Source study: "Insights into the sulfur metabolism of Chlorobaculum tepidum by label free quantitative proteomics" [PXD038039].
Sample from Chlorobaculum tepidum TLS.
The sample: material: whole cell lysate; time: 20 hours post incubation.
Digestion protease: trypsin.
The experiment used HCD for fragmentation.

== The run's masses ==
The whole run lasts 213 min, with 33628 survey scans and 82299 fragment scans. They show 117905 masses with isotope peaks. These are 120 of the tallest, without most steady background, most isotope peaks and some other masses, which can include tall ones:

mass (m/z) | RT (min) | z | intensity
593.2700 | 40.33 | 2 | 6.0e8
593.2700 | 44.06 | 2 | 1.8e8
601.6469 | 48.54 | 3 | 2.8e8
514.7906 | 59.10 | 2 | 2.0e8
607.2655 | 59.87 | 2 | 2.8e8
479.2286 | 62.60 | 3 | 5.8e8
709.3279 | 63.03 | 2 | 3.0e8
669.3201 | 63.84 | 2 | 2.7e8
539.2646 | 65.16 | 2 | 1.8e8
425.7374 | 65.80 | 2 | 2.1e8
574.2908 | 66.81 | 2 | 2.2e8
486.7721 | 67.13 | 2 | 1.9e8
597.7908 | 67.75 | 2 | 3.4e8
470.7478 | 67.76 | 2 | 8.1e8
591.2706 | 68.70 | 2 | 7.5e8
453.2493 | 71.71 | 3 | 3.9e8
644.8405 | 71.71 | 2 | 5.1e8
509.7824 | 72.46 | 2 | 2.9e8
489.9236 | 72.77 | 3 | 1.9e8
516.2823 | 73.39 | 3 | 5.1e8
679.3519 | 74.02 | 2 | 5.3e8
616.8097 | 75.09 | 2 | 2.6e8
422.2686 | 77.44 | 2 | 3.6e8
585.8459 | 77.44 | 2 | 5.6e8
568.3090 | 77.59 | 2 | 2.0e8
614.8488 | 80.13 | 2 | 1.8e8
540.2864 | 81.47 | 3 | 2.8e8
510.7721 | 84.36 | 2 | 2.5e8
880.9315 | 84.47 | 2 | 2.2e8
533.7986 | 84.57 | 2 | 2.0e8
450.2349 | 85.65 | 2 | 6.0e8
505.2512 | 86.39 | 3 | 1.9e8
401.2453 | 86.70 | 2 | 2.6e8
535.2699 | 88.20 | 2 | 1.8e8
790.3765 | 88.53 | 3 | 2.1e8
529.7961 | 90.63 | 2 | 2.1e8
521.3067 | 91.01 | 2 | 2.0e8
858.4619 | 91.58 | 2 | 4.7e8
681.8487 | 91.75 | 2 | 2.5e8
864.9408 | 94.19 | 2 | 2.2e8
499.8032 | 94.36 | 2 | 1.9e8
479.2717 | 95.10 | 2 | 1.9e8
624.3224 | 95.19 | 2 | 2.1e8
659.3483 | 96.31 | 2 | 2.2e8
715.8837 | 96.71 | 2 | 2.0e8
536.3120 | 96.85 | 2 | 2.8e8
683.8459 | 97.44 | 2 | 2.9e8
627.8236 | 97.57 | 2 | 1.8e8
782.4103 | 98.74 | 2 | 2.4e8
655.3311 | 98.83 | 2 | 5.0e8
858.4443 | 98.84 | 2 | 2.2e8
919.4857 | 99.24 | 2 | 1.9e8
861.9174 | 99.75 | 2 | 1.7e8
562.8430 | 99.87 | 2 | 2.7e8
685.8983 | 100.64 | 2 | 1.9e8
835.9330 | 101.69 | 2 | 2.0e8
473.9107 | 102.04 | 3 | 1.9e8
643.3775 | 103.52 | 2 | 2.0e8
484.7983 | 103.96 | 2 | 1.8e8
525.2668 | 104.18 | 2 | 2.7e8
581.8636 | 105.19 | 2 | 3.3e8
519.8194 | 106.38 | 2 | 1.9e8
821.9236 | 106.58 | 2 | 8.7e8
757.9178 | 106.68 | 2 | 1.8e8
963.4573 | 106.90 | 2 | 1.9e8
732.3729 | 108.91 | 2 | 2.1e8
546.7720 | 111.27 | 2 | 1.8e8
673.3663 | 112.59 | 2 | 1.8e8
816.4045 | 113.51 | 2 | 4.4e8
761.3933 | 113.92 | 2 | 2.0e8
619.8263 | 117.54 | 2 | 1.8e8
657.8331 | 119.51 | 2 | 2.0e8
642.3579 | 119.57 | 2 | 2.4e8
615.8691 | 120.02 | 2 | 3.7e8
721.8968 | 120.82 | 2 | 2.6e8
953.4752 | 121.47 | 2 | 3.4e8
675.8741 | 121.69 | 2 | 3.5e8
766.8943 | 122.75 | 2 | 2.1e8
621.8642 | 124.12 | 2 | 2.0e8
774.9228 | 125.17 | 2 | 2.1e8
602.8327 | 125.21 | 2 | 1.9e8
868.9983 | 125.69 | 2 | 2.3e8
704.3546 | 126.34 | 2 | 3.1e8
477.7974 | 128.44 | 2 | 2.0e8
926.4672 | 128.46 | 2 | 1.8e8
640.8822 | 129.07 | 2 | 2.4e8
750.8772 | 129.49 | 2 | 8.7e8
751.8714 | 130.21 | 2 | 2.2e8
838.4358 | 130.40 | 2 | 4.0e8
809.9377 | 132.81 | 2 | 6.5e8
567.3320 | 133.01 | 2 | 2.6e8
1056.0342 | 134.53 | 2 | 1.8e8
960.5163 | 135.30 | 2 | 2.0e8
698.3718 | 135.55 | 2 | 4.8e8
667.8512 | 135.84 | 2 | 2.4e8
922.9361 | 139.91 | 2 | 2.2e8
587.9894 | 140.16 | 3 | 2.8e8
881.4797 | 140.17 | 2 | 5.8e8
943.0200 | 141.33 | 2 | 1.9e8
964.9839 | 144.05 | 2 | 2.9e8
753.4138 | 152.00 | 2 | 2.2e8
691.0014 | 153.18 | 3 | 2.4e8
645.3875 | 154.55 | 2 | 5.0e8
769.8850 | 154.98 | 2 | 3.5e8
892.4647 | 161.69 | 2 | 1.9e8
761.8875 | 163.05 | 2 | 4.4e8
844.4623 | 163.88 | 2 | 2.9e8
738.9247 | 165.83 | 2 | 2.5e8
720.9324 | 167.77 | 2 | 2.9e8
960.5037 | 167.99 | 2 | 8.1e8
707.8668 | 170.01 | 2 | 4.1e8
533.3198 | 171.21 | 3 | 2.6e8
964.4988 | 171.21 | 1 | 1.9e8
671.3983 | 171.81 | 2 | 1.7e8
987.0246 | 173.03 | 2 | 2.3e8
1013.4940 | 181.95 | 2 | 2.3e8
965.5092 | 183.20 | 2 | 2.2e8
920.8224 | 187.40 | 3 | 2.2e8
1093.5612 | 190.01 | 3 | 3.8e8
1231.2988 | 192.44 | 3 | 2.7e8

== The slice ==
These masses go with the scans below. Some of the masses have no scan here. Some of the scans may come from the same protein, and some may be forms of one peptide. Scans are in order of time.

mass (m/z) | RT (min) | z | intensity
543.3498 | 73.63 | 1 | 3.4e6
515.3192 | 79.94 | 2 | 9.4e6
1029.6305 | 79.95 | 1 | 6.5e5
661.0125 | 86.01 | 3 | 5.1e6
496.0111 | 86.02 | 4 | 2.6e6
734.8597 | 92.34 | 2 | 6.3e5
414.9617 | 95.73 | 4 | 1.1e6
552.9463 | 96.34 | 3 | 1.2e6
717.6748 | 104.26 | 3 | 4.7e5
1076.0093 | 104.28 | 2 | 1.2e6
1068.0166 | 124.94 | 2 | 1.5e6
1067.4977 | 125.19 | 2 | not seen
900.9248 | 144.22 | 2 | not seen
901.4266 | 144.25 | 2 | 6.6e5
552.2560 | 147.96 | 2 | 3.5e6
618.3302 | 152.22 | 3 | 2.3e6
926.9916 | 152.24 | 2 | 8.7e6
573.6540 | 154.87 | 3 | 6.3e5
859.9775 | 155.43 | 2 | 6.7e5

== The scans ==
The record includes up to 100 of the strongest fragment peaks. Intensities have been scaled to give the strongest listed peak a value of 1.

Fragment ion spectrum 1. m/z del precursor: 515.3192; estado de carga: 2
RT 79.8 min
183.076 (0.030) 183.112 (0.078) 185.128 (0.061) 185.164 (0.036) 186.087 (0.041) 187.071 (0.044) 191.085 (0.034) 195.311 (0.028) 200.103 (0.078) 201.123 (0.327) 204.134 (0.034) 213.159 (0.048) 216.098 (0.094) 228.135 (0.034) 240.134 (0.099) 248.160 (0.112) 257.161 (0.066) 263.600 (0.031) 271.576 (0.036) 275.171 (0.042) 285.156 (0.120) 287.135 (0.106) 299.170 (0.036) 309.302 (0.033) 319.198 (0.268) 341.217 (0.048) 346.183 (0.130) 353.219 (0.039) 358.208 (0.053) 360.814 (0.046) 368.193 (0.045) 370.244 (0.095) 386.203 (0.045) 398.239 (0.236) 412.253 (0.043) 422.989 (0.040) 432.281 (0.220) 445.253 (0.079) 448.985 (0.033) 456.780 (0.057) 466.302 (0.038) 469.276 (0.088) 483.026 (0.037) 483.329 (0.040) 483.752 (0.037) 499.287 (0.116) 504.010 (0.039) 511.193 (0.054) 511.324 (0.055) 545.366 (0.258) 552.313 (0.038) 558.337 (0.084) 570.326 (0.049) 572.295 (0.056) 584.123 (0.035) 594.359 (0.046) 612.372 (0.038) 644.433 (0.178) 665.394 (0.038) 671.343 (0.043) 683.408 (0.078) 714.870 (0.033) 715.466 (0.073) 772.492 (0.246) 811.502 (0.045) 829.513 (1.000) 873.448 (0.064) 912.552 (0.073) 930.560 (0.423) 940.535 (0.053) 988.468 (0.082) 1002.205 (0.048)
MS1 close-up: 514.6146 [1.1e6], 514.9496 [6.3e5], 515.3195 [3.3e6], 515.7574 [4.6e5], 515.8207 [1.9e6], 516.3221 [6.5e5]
Match: VTGGAVLIATK
Assignment confidence: 99%
Runners-up: none
Fragment matches:
183.112,b_2-H2O
185.128,internal IA
185.164,internal VL-CO
186.087,internal GGA
201.123,b_2
213.159,internal VL
216.098,internal TGG
228.135,internal GAV
240.134,b_3-H2O
248.160,y_2
285.156,internal GGAV
287.135,internal TGGA
319.198,y_3
341.217,internal GAVL
358.208,a_5
368.193,b_5-H2O
386.203,b_5
432.281,y_4
456.780,y_10-H2O++
545.366,y_5
644.433,y_6
715.466,y_7
772.492,y_8
811.502,y_9-H2O
829.513,y_9
912.552,y_10-H2O
930.560,y_10

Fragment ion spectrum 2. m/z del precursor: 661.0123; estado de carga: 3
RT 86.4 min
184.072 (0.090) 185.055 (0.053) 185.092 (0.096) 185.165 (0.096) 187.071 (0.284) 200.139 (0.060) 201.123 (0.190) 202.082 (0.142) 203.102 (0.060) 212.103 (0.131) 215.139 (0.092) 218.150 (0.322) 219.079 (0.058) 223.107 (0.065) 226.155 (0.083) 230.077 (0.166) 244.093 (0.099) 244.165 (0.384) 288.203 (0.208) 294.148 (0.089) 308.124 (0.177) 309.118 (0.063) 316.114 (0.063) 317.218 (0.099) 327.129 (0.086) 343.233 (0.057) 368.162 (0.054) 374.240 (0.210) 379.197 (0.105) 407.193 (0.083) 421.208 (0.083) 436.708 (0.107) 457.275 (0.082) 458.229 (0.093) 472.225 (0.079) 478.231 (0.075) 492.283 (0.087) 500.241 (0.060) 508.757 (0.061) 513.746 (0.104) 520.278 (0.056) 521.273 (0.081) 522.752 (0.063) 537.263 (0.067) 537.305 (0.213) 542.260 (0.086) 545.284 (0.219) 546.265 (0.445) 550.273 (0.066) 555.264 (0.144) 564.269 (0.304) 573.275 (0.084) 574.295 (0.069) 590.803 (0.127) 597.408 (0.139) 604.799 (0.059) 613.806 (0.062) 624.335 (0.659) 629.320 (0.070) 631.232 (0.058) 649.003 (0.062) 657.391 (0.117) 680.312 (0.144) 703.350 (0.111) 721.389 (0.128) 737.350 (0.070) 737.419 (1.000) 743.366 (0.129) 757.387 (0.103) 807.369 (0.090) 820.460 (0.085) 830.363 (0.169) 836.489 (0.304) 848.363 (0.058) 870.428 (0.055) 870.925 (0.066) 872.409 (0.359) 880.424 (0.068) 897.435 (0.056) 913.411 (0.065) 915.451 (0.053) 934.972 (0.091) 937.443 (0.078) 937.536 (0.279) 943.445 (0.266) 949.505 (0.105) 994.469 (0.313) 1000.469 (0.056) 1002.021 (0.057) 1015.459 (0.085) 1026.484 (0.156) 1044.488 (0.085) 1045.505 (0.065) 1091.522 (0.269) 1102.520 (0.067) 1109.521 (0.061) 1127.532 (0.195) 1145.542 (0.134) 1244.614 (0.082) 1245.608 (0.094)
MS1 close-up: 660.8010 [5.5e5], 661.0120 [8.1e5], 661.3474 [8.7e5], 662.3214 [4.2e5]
Match: IKDREDDATTVISYGVAK
Assignment confidence: 99%
Runners-up: none
Fragment matches:
185.092,internal TT-H2O
187.071,internal DA
200.139,y_2-H2O
201.123,y_2-NH3
203.102,internal TT
218.150,y_2
308.124,internal SYG
317.218,y_3
374.240,y_4
379.197,b_6++
407.193,internal SYGV
421.208,internal ISYG
436.708,b_7++
472.225,b_8++
513.746,b_9-H2O++
520.278,y_5-NH3
522.752,b_9++
537.305,y_5
564.269,b_10-H2O++
573.275,b_10++
613.806,b_11-H2O++
624.335,y_6
737.419,y_7
757.387,b_6
836.489,y_8
870.428,y_16++
870.925,y_16++ isotope
872.409,b_7
915.451,a_8
937.536,y_9
943.445,b_8
1026.484,b_9-H2O
1044.488,b_9
1127.532,b_10-H2O
1145.542,b_10
1244.614,b_11
1245.608,b_11 isotope

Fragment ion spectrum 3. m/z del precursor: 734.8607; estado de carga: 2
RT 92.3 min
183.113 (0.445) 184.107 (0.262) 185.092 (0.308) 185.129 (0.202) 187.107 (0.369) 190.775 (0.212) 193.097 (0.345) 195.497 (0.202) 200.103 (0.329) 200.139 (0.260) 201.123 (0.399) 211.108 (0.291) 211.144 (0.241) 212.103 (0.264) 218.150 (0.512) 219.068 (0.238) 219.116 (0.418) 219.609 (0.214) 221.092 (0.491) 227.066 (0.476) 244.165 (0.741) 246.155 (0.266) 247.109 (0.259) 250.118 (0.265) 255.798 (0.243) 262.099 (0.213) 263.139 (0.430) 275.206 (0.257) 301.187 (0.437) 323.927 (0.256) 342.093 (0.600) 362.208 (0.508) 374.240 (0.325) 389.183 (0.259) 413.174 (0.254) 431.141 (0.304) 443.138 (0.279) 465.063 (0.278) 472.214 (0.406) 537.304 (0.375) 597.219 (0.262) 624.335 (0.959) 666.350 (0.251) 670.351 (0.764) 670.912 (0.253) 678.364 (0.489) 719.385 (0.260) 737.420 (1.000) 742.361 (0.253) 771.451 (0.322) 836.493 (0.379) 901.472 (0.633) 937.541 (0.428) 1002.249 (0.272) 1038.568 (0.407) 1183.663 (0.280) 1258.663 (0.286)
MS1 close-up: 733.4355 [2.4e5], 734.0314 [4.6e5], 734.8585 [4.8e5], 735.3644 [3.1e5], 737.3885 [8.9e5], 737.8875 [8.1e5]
Against scan 2, this peptide measures about 512.31 Da lighter. Shared peaks include scan 2's y_2, y_4, y_5, y_6, y_7, y_8 and y_9. Moved by the same mass: that scan's b_8 to 431.141 (b_4 here).
Match: EDDATTVISYGVAK
Assignment confidence: 99%
Runners-up: none
Fragment matches:
200.139,y_2-H2O
201.123,y_2-NH3
218.150,y_2
227.066,b_2-H2O
342.093,b_3-H2O
374.240,y_4
431.141,b_4
537.304,y_5
624.335,y_6
737.420,y_7
836.493,y_8
937.541,y_9

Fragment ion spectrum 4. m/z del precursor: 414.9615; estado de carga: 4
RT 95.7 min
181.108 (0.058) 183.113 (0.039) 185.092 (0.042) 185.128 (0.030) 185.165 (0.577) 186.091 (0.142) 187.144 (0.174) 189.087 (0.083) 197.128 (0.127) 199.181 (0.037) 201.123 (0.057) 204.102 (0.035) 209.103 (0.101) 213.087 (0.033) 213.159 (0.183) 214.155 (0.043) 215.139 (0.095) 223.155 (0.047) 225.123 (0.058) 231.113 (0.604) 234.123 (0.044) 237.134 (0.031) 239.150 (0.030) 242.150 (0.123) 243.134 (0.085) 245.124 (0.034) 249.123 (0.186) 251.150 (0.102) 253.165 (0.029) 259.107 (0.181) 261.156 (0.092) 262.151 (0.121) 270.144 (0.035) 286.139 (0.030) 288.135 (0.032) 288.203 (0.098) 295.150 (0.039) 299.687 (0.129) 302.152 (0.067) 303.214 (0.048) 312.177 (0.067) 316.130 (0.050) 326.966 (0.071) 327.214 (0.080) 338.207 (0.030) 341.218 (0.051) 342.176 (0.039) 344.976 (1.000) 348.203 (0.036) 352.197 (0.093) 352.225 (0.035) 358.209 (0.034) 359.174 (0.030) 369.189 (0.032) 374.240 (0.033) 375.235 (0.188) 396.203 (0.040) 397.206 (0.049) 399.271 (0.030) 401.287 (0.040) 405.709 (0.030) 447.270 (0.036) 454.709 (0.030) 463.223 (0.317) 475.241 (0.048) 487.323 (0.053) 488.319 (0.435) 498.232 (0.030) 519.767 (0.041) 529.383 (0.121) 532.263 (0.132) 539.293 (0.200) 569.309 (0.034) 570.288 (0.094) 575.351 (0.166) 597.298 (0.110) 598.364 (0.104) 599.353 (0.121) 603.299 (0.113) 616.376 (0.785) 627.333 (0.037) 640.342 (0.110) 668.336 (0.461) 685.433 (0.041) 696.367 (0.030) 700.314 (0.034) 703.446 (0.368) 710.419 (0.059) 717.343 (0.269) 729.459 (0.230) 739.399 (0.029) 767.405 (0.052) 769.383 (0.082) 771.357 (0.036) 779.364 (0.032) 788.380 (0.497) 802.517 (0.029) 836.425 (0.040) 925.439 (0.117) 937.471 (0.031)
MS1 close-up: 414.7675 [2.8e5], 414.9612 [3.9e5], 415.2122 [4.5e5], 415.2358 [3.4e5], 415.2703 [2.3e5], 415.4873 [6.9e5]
Match: EFGALTLHANAGYHR
Assignment confidence: 99%
Runners-up: none
Fragment matches:
242.150,internal GAL
249.123,a_2
259.107,b_2-H2O
295.150,y_2-NH3
302.152,y_5++
312.177,y_2
316.130,b_3-H2O
352.197,internal TLH
359.174,y_6++
454.709,y_8-NH3++
463.223,y_8++
475.241,y_3
519.767,y_9++
532.263,y_4
570.288,y_10++
603.299,y_5
700.314,y_6-NH3
717.343,y_6
771.357,y_7-NH3
788.380,y_7
925.439,y_8

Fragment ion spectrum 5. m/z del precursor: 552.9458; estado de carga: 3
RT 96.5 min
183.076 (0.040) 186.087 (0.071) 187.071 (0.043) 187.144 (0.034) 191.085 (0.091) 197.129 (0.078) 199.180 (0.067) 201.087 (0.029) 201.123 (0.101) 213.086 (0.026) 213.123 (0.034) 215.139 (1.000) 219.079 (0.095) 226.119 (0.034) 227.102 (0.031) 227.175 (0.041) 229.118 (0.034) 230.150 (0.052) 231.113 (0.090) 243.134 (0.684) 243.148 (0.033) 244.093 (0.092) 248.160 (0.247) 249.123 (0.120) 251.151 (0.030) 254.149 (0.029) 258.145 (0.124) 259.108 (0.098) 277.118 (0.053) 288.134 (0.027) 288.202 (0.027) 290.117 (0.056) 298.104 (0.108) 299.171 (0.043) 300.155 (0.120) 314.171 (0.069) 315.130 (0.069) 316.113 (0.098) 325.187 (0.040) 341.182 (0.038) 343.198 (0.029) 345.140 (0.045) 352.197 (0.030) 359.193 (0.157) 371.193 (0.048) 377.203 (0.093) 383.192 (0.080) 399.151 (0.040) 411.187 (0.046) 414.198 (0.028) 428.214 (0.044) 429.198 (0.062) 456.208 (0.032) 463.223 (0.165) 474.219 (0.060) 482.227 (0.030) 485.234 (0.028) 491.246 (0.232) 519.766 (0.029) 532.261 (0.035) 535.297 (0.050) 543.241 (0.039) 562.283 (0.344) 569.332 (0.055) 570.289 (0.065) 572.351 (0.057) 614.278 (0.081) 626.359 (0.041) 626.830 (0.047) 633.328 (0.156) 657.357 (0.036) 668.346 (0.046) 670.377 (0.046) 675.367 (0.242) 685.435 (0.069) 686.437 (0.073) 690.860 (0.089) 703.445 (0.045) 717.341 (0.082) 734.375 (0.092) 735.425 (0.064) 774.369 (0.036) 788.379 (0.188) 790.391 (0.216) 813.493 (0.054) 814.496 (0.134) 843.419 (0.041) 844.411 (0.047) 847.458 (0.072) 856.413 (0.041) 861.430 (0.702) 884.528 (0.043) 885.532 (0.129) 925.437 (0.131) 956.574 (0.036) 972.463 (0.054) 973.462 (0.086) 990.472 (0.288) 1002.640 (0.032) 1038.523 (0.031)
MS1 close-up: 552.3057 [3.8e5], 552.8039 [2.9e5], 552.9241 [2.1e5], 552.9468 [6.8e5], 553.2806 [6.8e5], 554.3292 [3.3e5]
The same neutral mass as scan 4, in a different charge state. The peaks in common include scan 4's y_4, y_6, y_7, y_8, y_8++, y_9++ and y_10++.
Match: EFGALTLHANAGYHR
Assignment confidence: 90%
Runners-up: none
Fragment matches:
249.123,a_2
259.108,b_2-H2O
277.118,b_2
463.223,y_8++
519.766,y_9++
532.261,y_4
570.289,y_10++
626.830,y_11++
690.860,y_13++
717.341,y_6
788.379,y_7
925.437,y_8
1038.523,y_9
Likely interfering peptide: M[Oxidation]AAQIANVLR, 2+, precursor 551.81. Ions: b_2 219.079, y_2 288.202, b_3 290.117, y_5 572.351, y_6 685.435, y_7 813.493, y_8 884.528

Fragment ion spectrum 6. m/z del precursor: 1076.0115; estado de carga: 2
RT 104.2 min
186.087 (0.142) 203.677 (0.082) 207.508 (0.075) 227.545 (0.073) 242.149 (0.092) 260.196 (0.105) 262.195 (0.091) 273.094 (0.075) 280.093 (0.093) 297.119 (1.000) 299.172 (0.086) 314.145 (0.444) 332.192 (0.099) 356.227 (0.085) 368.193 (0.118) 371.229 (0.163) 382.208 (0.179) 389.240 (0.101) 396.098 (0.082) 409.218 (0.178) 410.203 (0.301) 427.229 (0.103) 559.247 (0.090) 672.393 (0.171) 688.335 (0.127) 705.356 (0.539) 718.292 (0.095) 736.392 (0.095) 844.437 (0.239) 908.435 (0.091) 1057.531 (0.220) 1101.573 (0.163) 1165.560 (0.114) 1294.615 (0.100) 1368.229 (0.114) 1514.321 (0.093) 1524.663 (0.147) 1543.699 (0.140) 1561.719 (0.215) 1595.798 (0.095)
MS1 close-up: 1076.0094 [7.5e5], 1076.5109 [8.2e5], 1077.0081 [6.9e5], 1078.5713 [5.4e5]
Match: QGQLVTDDESGIGDM[Oxidation]TVELK
Assignment confidence: 99%
Runners-up: none
Fragment matches:
186.087,b_2
242.149,internal QL
260.196,y_2
297.119,b_3-NH3
299.172,internal GQL
314.145,b_3
371.229,y_3-H2O
389.240,y_3
409.218,b_4-H2O
410.203,b_4-NH3
427.229,b_4
672.393,y_6-CH4SO
736.392,y_6
844.437,y_8-CH4SO
908.435,y_8
1101.573,y_11-CH4SO
1165.560,y_11
1294.615,y_12
1524.663,y_14
1561.719,y_15-CH4SO

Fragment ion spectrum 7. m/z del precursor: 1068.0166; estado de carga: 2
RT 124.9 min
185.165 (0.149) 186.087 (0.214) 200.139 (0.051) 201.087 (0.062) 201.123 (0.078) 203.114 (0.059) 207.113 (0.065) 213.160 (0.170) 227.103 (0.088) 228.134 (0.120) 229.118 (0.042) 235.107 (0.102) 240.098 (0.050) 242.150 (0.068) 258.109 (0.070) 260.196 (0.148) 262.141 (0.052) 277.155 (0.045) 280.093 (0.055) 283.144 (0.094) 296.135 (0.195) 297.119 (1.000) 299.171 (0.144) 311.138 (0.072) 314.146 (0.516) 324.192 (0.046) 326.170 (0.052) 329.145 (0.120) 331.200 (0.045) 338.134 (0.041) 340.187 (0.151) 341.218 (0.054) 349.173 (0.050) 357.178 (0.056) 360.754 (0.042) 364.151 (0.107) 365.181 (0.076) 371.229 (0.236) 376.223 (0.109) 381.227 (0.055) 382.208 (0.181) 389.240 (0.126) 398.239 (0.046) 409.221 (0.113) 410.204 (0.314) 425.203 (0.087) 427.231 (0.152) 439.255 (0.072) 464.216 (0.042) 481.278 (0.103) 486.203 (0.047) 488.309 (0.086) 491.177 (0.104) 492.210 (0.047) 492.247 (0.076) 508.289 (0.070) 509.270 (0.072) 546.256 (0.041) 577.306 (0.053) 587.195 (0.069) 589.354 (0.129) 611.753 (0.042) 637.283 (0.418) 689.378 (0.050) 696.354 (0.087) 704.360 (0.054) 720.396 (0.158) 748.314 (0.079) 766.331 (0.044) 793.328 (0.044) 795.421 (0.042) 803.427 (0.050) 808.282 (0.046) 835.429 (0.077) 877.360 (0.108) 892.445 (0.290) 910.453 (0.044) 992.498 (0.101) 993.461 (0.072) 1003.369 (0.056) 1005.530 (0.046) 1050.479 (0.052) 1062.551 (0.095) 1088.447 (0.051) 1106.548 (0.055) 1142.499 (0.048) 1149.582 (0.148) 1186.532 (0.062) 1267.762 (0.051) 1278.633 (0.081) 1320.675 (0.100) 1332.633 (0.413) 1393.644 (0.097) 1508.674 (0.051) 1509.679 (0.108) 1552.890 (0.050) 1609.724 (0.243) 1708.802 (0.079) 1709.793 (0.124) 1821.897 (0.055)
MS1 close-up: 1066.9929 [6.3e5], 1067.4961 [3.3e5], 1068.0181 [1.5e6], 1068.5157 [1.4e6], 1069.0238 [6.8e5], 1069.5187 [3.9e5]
Compared with scan 6, this peptide measures about 15.99 Da lighter. Recurring here: scan 6's b_2, b_3, b_4, y_2 and y_3. Moved by the same mass: scan 6's y_6 to 720.396, y_8 to 892.445, y_11 to 1149.582, y_12 to 1278.633, y_14 to 1508.674.
Match: QGQLVTDDESGIGDMTVELK
Assignment confidence: 99%
Runners-up: none
Fragment matches:
186.087,b_2
201.123,internal VT
228.134,internal GIG
229.118,internal VE
242.150,internal QL
260.196,y_2
296.135,b_3-H2O
297.119,b_3-NH3
299.171,internal GQL
314.146,b_3
341.218,internal QLV
371.229,y_3-H2O
389.240,y_3
398.239,internal GQLV
409.221,b_4-H2O
410.204,b_4-NH3
427.231,b_4
488.309,y_4
508.289,b_5-H2O
509.270,b_5-NH3
589.354,y_5
720.396,y_6
835.429,y_7
892.445,y_8
1005.530,y_9
1062.551,y_10
1149.582,y_11
1278.633,y_12
1393.644,y_13
1508.674,y_14
1609.724,y_15
1708.802,y_16
1709.793,y_16 isotope
Likely interfering peptide: VLYAEQVPEIVQEPDYDK, 2+, precursor 1068.03. Ions: b_2 213.160, y_2 262.141, b_3 376.223, y_3 425.203, y_5 637.283, b_6 704.360, y_6 766.331, b_7 803.427, y_11 1332.633

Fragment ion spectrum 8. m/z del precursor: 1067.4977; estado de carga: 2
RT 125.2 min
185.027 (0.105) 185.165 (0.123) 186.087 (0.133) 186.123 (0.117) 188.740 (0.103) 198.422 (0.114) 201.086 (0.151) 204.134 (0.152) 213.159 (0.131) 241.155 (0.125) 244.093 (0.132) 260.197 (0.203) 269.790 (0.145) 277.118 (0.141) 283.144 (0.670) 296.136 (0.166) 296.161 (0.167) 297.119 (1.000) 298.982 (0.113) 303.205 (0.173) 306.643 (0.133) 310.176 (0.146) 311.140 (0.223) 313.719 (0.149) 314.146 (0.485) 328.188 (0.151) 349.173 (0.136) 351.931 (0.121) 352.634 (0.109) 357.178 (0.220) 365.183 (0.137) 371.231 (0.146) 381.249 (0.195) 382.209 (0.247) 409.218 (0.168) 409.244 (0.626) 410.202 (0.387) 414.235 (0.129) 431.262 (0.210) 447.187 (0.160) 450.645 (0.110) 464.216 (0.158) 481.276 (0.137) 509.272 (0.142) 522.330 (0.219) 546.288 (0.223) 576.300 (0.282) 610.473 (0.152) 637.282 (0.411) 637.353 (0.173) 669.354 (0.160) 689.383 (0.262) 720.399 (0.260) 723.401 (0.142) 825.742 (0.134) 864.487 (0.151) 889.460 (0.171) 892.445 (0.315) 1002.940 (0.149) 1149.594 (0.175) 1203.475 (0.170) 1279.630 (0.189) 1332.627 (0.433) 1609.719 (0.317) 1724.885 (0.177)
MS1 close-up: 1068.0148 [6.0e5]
Relative to scan 6, this peptide measures about 17.03 Da lighter. Shared peaks include scan 6's y_2. Shifted by that mass: that scan's b_3 to 297.119, b_4 to 410.202.
Match: [Gln->pyro-Glu]-QGQLVTDDESGIGDM[Oxidation]TVELK
Assignment confidence: 60%
Runners-up: none
Fragment matches:
260.197,y_2
297.119,b_3
371.231,y_3-H2O
382.209,a_4
410.202,b_4
481.276,a_5
509.272,b_5
Likely interfering peptide: YFEATDQNFQAEILNSDK, 2+, precursor 1067.00. Ions: b_2 311.140, y_3 349.173, y_5 576.300, y_6 689.383, y_8 889.460

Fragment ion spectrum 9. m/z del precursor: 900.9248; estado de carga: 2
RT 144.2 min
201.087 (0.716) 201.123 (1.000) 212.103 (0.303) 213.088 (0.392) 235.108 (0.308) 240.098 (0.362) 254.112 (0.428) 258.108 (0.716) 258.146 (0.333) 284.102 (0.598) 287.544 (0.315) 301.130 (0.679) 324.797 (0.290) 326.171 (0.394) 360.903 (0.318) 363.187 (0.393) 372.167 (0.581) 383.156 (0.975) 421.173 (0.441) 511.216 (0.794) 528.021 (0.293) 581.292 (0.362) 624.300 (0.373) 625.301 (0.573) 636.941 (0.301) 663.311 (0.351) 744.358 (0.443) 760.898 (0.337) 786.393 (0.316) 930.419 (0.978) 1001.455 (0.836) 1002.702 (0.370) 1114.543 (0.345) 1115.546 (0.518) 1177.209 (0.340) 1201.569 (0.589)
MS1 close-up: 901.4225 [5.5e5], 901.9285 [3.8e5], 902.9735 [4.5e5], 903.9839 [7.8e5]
Match: DIWNASLAGEYAFSEK
Assignment confidence: 90%
Runners-up: none
Fragment matches:
201.123,a_2
240.098,internal AGE-H2O
258.108,internal AGE
258.146,y_2-H2O
363.187,y_3
372.167,internal WNA
421.173,internal AGEY
511.216,internal EYAF
581.292,y_5
744.358,y_6
930.419,y_8
1001.455,y_9
1114.543,y_10
1201.569,y_11

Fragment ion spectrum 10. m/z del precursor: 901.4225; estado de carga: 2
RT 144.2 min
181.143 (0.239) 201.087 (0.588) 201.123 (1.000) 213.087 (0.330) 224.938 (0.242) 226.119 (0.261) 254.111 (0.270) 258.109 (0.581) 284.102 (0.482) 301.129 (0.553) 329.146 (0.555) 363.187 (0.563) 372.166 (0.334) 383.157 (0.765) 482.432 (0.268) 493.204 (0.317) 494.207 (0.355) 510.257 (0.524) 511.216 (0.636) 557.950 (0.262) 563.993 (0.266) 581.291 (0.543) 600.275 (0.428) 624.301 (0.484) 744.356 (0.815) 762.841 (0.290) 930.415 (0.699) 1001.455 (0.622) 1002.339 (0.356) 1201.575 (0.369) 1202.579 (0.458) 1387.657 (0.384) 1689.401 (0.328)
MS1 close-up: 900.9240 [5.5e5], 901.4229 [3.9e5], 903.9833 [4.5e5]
Match: DIWNASLAGEYAFSEK via the M+1 peak
Assignment confidence: 75%
Runners-up: DIWN[Deamidated]ASLAGEYAFSEK (10%)
A deamidated peptide is hard to tell from a heavier isotope of the unmodified one.
Fragment matches (top candidate):
201.123,a_2
258.109,internal AGE
363.187,y_3
372.166,internal WNA
510.257,y_4
511.216,internal EYAF
581.291,y_5
600.275,b_5
744.356,y_6
930.415,y_8
1001.455,y_9
1201.575,y_11
1202.579,y_11 isotope

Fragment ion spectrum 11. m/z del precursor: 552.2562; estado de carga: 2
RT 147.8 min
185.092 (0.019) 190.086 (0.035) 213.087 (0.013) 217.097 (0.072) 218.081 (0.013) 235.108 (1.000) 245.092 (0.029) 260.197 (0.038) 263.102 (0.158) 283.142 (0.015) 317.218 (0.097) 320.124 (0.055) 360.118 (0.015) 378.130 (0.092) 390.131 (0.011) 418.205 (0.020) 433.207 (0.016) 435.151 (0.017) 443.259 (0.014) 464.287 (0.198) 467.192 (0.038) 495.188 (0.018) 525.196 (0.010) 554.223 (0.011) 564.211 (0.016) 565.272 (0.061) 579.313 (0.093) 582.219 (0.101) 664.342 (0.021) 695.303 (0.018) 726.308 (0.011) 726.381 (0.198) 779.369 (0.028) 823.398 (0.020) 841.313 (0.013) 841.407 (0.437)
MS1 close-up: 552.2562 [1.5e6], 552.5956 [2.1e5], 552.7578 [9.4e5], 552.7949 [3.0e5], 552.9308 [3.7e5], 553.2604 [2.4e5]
Match: DFDFDFGIK
Assignment confidence: 99%
Runners-up: none
Fragment matches:
235.108,a_2
245.092,b_2-H2O
260.197,y_2
263.102,b_2
317.218,y_3
320.124,internal DFG
360.118,b_3-H2O
378.130,b_3
433.207,internal DFGI
464.287,y_4
467.192,internal FDFG
525.196,b_4
579.313,y_5
726.381,y_6
823.398,y_7-H2O
841.407,y_7
Likely interfering peptide: DPLKM[Oxidation]FEDVFNER, 3+, precursor 552.60. Ions: b_2 213.087, y_3 418.205, y_4 565.272, y_5 664.342, y_6 779.369

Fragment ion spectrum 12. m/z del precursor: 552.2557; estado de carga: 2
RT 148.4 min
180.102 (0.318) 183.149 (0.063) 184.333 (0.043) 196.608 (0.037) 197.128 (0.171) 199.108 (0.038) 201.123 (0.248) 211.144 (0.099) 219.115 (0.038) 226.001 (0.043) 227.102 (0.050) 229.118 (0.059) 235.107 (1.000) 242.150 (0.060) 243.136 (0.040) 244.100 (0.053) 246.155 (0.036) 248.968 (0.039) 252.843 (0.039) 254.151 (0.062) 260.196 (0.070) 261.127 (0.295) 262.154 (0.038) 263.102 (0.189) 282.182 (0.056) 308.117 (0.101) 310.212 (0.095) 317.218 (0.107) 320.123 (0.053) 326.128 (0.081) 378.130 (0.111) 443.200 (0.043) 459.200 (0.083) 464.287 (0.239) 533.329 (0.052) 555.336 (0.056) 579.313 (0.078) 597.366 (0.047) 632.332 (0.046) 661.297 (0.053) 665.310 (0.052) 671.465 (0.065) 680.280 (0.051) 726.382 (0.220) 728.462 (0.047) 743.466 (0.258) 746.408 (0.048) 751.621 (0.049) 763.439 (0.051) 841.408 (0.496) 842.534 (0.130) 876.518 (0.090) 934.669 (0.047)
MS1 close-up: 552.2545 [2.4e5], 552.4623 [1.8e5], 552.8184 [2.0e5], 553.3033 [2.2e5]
The same precursor as scan 11. Recurring here: that scan's b_2, b_3, y_2, y_3, y_4, y_5, y_6 and y_7.
Match: DFDFDFGIK
Assignment confidence: 99%
Runners-up: none
Fragment matches:
235.107,a_2
260.196,y_2
263.102,b_2
317.218,y_3
320.123,internal DFG
378.130,b_3
464.287,y_4
579.313,y_5
726.382,y_6
841.408,y_7

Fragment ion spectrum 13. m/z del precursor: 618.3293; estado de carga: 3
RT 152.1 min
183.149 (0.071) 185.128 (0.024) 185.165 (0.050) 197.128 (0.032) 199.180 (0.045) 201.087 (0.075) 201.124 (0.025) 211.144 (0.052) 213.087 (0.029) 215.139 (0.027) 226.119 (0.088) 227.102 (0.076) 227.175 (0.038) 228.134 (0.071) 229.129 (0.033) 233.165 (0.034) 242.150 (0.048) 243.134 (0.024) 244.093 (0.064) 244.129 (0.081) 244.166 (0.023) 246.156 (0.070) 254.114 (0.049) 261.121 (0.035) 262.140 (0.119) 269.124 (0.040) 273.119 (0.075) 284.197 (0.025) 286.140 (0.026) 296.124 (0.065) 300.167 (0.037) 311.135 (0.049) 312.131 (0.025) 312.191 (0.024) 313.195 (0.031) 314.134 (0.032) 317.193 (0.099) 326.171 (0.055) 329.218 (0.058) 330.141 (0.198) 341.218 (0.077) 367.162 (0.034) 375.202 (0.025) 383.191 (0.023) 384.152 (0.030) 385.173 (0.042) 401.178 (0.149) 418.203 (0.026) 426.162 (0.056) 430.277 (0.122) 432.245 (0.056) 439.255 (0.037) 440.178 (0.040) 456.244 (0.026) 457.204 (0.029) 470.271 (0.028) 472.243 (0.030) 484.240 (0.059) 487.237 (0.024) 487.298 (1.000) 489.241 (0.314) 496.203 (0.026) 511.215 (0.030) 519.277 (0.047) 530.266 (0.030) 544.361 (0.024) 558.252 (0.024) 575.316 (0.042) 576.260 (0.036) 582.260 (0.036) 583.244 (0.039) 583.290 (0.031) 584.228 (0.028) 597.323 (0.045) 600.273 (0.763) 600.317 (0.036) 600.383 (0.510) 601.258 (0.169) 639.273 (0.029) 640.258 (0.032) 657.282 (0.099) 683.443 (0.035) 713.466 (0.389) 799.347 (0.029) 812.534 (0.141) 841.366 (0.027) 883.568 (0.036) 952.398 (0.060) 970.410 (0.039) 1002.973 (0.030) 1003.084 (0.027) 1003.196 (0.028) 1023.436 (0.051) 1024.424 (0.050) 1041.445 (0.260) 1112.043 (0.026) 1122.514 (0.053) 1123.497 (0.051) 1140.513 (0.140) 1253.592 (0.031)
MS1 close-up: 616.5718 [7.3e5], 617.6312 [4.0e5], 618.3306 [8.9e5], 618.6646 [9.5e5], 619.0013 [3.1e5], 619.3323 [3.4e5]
Match: GGLNDAEPDTAVLLGLAAR
Assignment confidence: 99%
Runners-up: none
Fragment matches:
185.128,internal LA
199.180,internal LL-CO
201.087,internal AE
213.087,internal PD
227.102,internal EP
227.175,internal LL
228.134,b_3
229.129,y_2-NH3
242.150,internal GLA
246.156,y_2
284.197,internal AVL
296.124,internal PDT-H2O
300.167,y_3-NH3
314.134,internal PDT
317.193,y_3
385.173,internal PDTA
430.277,y_4
440.178,b_5-NH3
457.204,b_5
470.271,y_5-NH3
484.240,internal PDTAV
487.298,y_5
511.215,b_6-NH3
597.323,internal PDTAVL
600.383,y_6
639.273,b_7-H2O
640.258,b_7-NH3
657.282,b_7
713.466,y_7
812.534,y_8
883.568,y_9
952.398,b_10-H2O
970.410,b_10
1023.436,b_11-H2O
1024.424,b_11-NH3
1041.445,b_11
1122.514,b_12-H2O
1123.497,b_12-NH3
1140.513,b_12
1253.592,b_13

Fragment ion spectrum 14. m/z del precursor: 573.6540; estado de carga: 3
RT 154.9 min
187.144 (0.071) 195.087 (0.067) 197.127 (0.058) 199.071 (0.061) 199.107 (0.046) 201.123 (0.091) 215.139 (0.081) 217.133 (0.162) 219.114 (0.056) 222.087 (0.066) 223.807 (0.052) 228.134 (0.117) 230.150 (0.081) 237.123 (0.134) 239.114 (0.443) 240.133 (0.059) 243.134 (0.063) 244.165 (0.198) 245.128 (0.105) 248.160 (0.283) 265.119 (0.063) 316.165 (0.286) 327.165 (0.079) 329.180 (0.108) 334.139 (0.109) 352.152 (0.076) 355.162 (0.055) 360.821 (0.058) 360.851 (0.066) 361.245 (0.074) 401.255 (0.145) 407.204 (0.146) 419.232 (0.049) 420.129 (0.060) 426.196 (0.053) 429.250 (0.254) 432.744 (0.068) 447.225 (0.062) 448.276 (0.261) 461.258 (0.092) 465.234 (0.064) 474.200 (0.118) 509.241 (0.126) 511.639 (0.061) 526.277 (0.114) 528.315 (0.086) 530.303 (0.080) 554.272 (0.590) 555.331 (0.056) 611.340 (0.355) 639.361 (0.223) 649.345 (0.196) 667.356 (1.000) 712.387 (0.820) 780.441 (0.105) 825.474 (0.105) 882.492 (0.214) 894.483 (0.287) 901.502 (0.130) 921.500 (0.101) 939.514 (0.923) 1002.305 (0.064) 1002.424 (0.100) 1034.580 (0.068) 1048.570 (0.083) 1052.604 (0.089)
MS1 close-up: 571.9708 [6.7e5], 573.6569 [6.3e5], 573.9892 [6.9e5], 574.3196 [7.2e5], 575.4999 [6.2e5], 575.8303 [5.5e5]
Match: THPAFLIGGLTYSITK
Assignment confidence: 99%
Runners-up: none
Fragment matches:
187.144,internal LT-CO
197.127,internal LT-H2O
201.123,internal SI
215.139,internal LT
219.114,internal AF
228.134,internal IGG
230.150,y_2-H2O
237.123,internal TY-CO
239.114,b_2
248.160,y_2
265.119,internal TY
316.165,internal PAF
329.180,internal GGLT
334.139,internal TYS-H2O
352.152,internal TYS
361.245,y_3
407.204,b_4
419.232,b_8++
429.250,internal PAFL
432.744,y_8-H2O++
448.276,y_4
461.258,y_9-H2O++
465.234,internal LTYS
526.277,a_5
554.272,b_5
611.340,y_5
639.361,a_6
649.345,b_6-H2O
667.356,b_6
712.387,y_6
780.441,b_7
825.474,y_7
882.492,y_8
894.483,b_9
921.500,y_9-H2O
939.514,y_9
1034.580,y_10-H2O
1052.604,y_10

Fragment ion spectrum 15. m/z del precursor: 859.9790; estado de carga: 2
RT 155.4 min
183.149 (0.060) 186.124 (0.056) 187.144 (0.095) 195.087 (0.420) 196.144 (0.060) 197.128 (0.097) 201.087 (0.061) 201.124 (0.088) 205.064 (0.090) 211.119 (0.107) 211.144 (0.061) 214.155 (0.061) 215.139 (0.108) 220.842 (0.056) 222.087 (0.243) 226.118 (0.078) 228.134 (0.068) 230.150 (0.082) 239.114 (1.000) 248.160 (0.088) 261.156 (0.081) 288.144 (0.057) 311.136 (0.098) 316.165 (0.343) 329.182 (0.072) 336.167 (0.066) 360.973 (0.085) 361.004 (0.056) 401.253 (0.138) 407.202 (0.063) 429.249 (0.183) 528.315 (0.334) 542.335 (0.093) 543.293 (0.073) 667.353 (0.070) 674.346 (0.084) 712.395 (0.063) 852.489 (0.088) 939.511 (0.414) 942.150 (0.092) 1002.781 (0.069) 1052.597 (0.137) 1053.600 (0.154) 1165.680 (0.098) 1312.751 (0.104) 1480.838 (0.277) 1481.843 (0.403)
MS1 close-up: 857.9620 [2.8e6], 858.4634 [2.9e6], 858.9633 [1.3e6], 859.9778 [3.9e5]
Same neutral mass as scan 14, in a different charge state. Recurring here: that scan's b_2, b_4, b_6, y_2, y_9 and y_10.
Match: THPAFLIGGLTYSITK
Assignment confidence: 99%
Runners-up: none
Fragment matches:
211.119,a_2
228.134,internal IGG
230.150,y_2-H2O
239.114,b_2
248.160,y_2
316.165,internal PAF
329.182,internal GGLT
336.167,b_3
407.202,b_4
429.249,internal PAFL
542.335,internal PAFLI
667.353,b_6
939.511,y_9
1052.597,y_10
1053.600,y_10 isotope
1165.680,y_11
1312.751,y_12
1480.838,y_14
1481.843,y_14 isotope

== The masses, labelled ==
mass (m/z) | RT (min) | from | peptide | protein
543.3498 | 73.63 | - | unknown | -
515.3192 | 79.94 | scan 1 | VTGGAVLIATK | Transporter (Q8KFD2)
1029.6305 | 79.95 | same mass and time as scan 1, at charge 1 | VTGGAVLIATK | Transporter (Q8KFD2)
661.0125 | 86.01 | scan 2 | IKDREDDATTVISYGVAK | Transporter (Q8KFD2)
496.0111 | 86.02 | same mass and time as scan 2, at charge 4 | IKDREDDATTVISYGVAK | Transporter (Q8KFD2)
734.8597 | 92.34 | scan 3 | EDDATTVISYGVAK | Transporter (Q8KFD2)
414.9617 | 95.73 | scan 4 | EFGALTLHANAGYHR | Transporter (Q8KFD2)
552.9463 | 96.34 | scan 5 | EFGALTLHANAGYHR | Transporter (Q8KFD2)
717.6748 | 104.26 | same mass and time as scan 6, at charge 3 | QGQLVTDDESGIGDM[Oxidation]TVELK | Transporter (Q8KFD2)
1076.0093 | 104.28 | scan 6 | QGQLVTDDESGIGDM[Oxidation]TVELK | Transporter (Q8KFD2)
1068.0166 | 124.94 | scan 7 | QGQLVTDDESGIGDMTVELK | Transporter (Q8KFD2)
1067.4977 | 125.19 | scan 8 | [Gln->pyro-Glu]-QGQLVTDDESGIGDM[Oxidation]TVELK (uncertain) | Transporter (Q8KFD2), if the peptide is right
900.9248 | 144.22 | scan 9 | DIWNASLAGEYAFSEK | Transporter (Q8KFD2)
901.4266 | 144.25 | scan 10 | DIWNASLAGEYAFSEK via the M+1 peak (uncertain) | Transporter (Q8KFD2)
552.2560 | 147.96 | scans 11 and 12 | DFDFDFGIK | Transporter (Q8KFD2)
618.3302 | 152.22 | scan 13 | GGLNDAEPDTAVLLGLAAR | Transporter (Q8KFD2)
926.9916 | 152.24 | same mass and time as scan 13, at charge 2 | GGLNDAEPDTAVLLGLAAR | Transporter (Q8KFD2)
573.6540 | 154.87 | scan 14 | THPAFLIGGLTYSITK | Transporter (Q8KFD2)
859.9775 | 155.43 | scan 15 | THPAFLIGGLTYSITK | Transporter (Q8KFD2)

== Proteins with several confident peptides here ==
- Scans 1, 2, 3, 4, 5, 6, 7, 9, 10, 11, 12, 13, 14 and 15: 9 peptides of Transporter (CT0395, Q8KFD2). These scans cover residues 58-75, 92-111, 146-171, 186-201 and 220-263 of its 265 residues. Scan 8 may belong here too.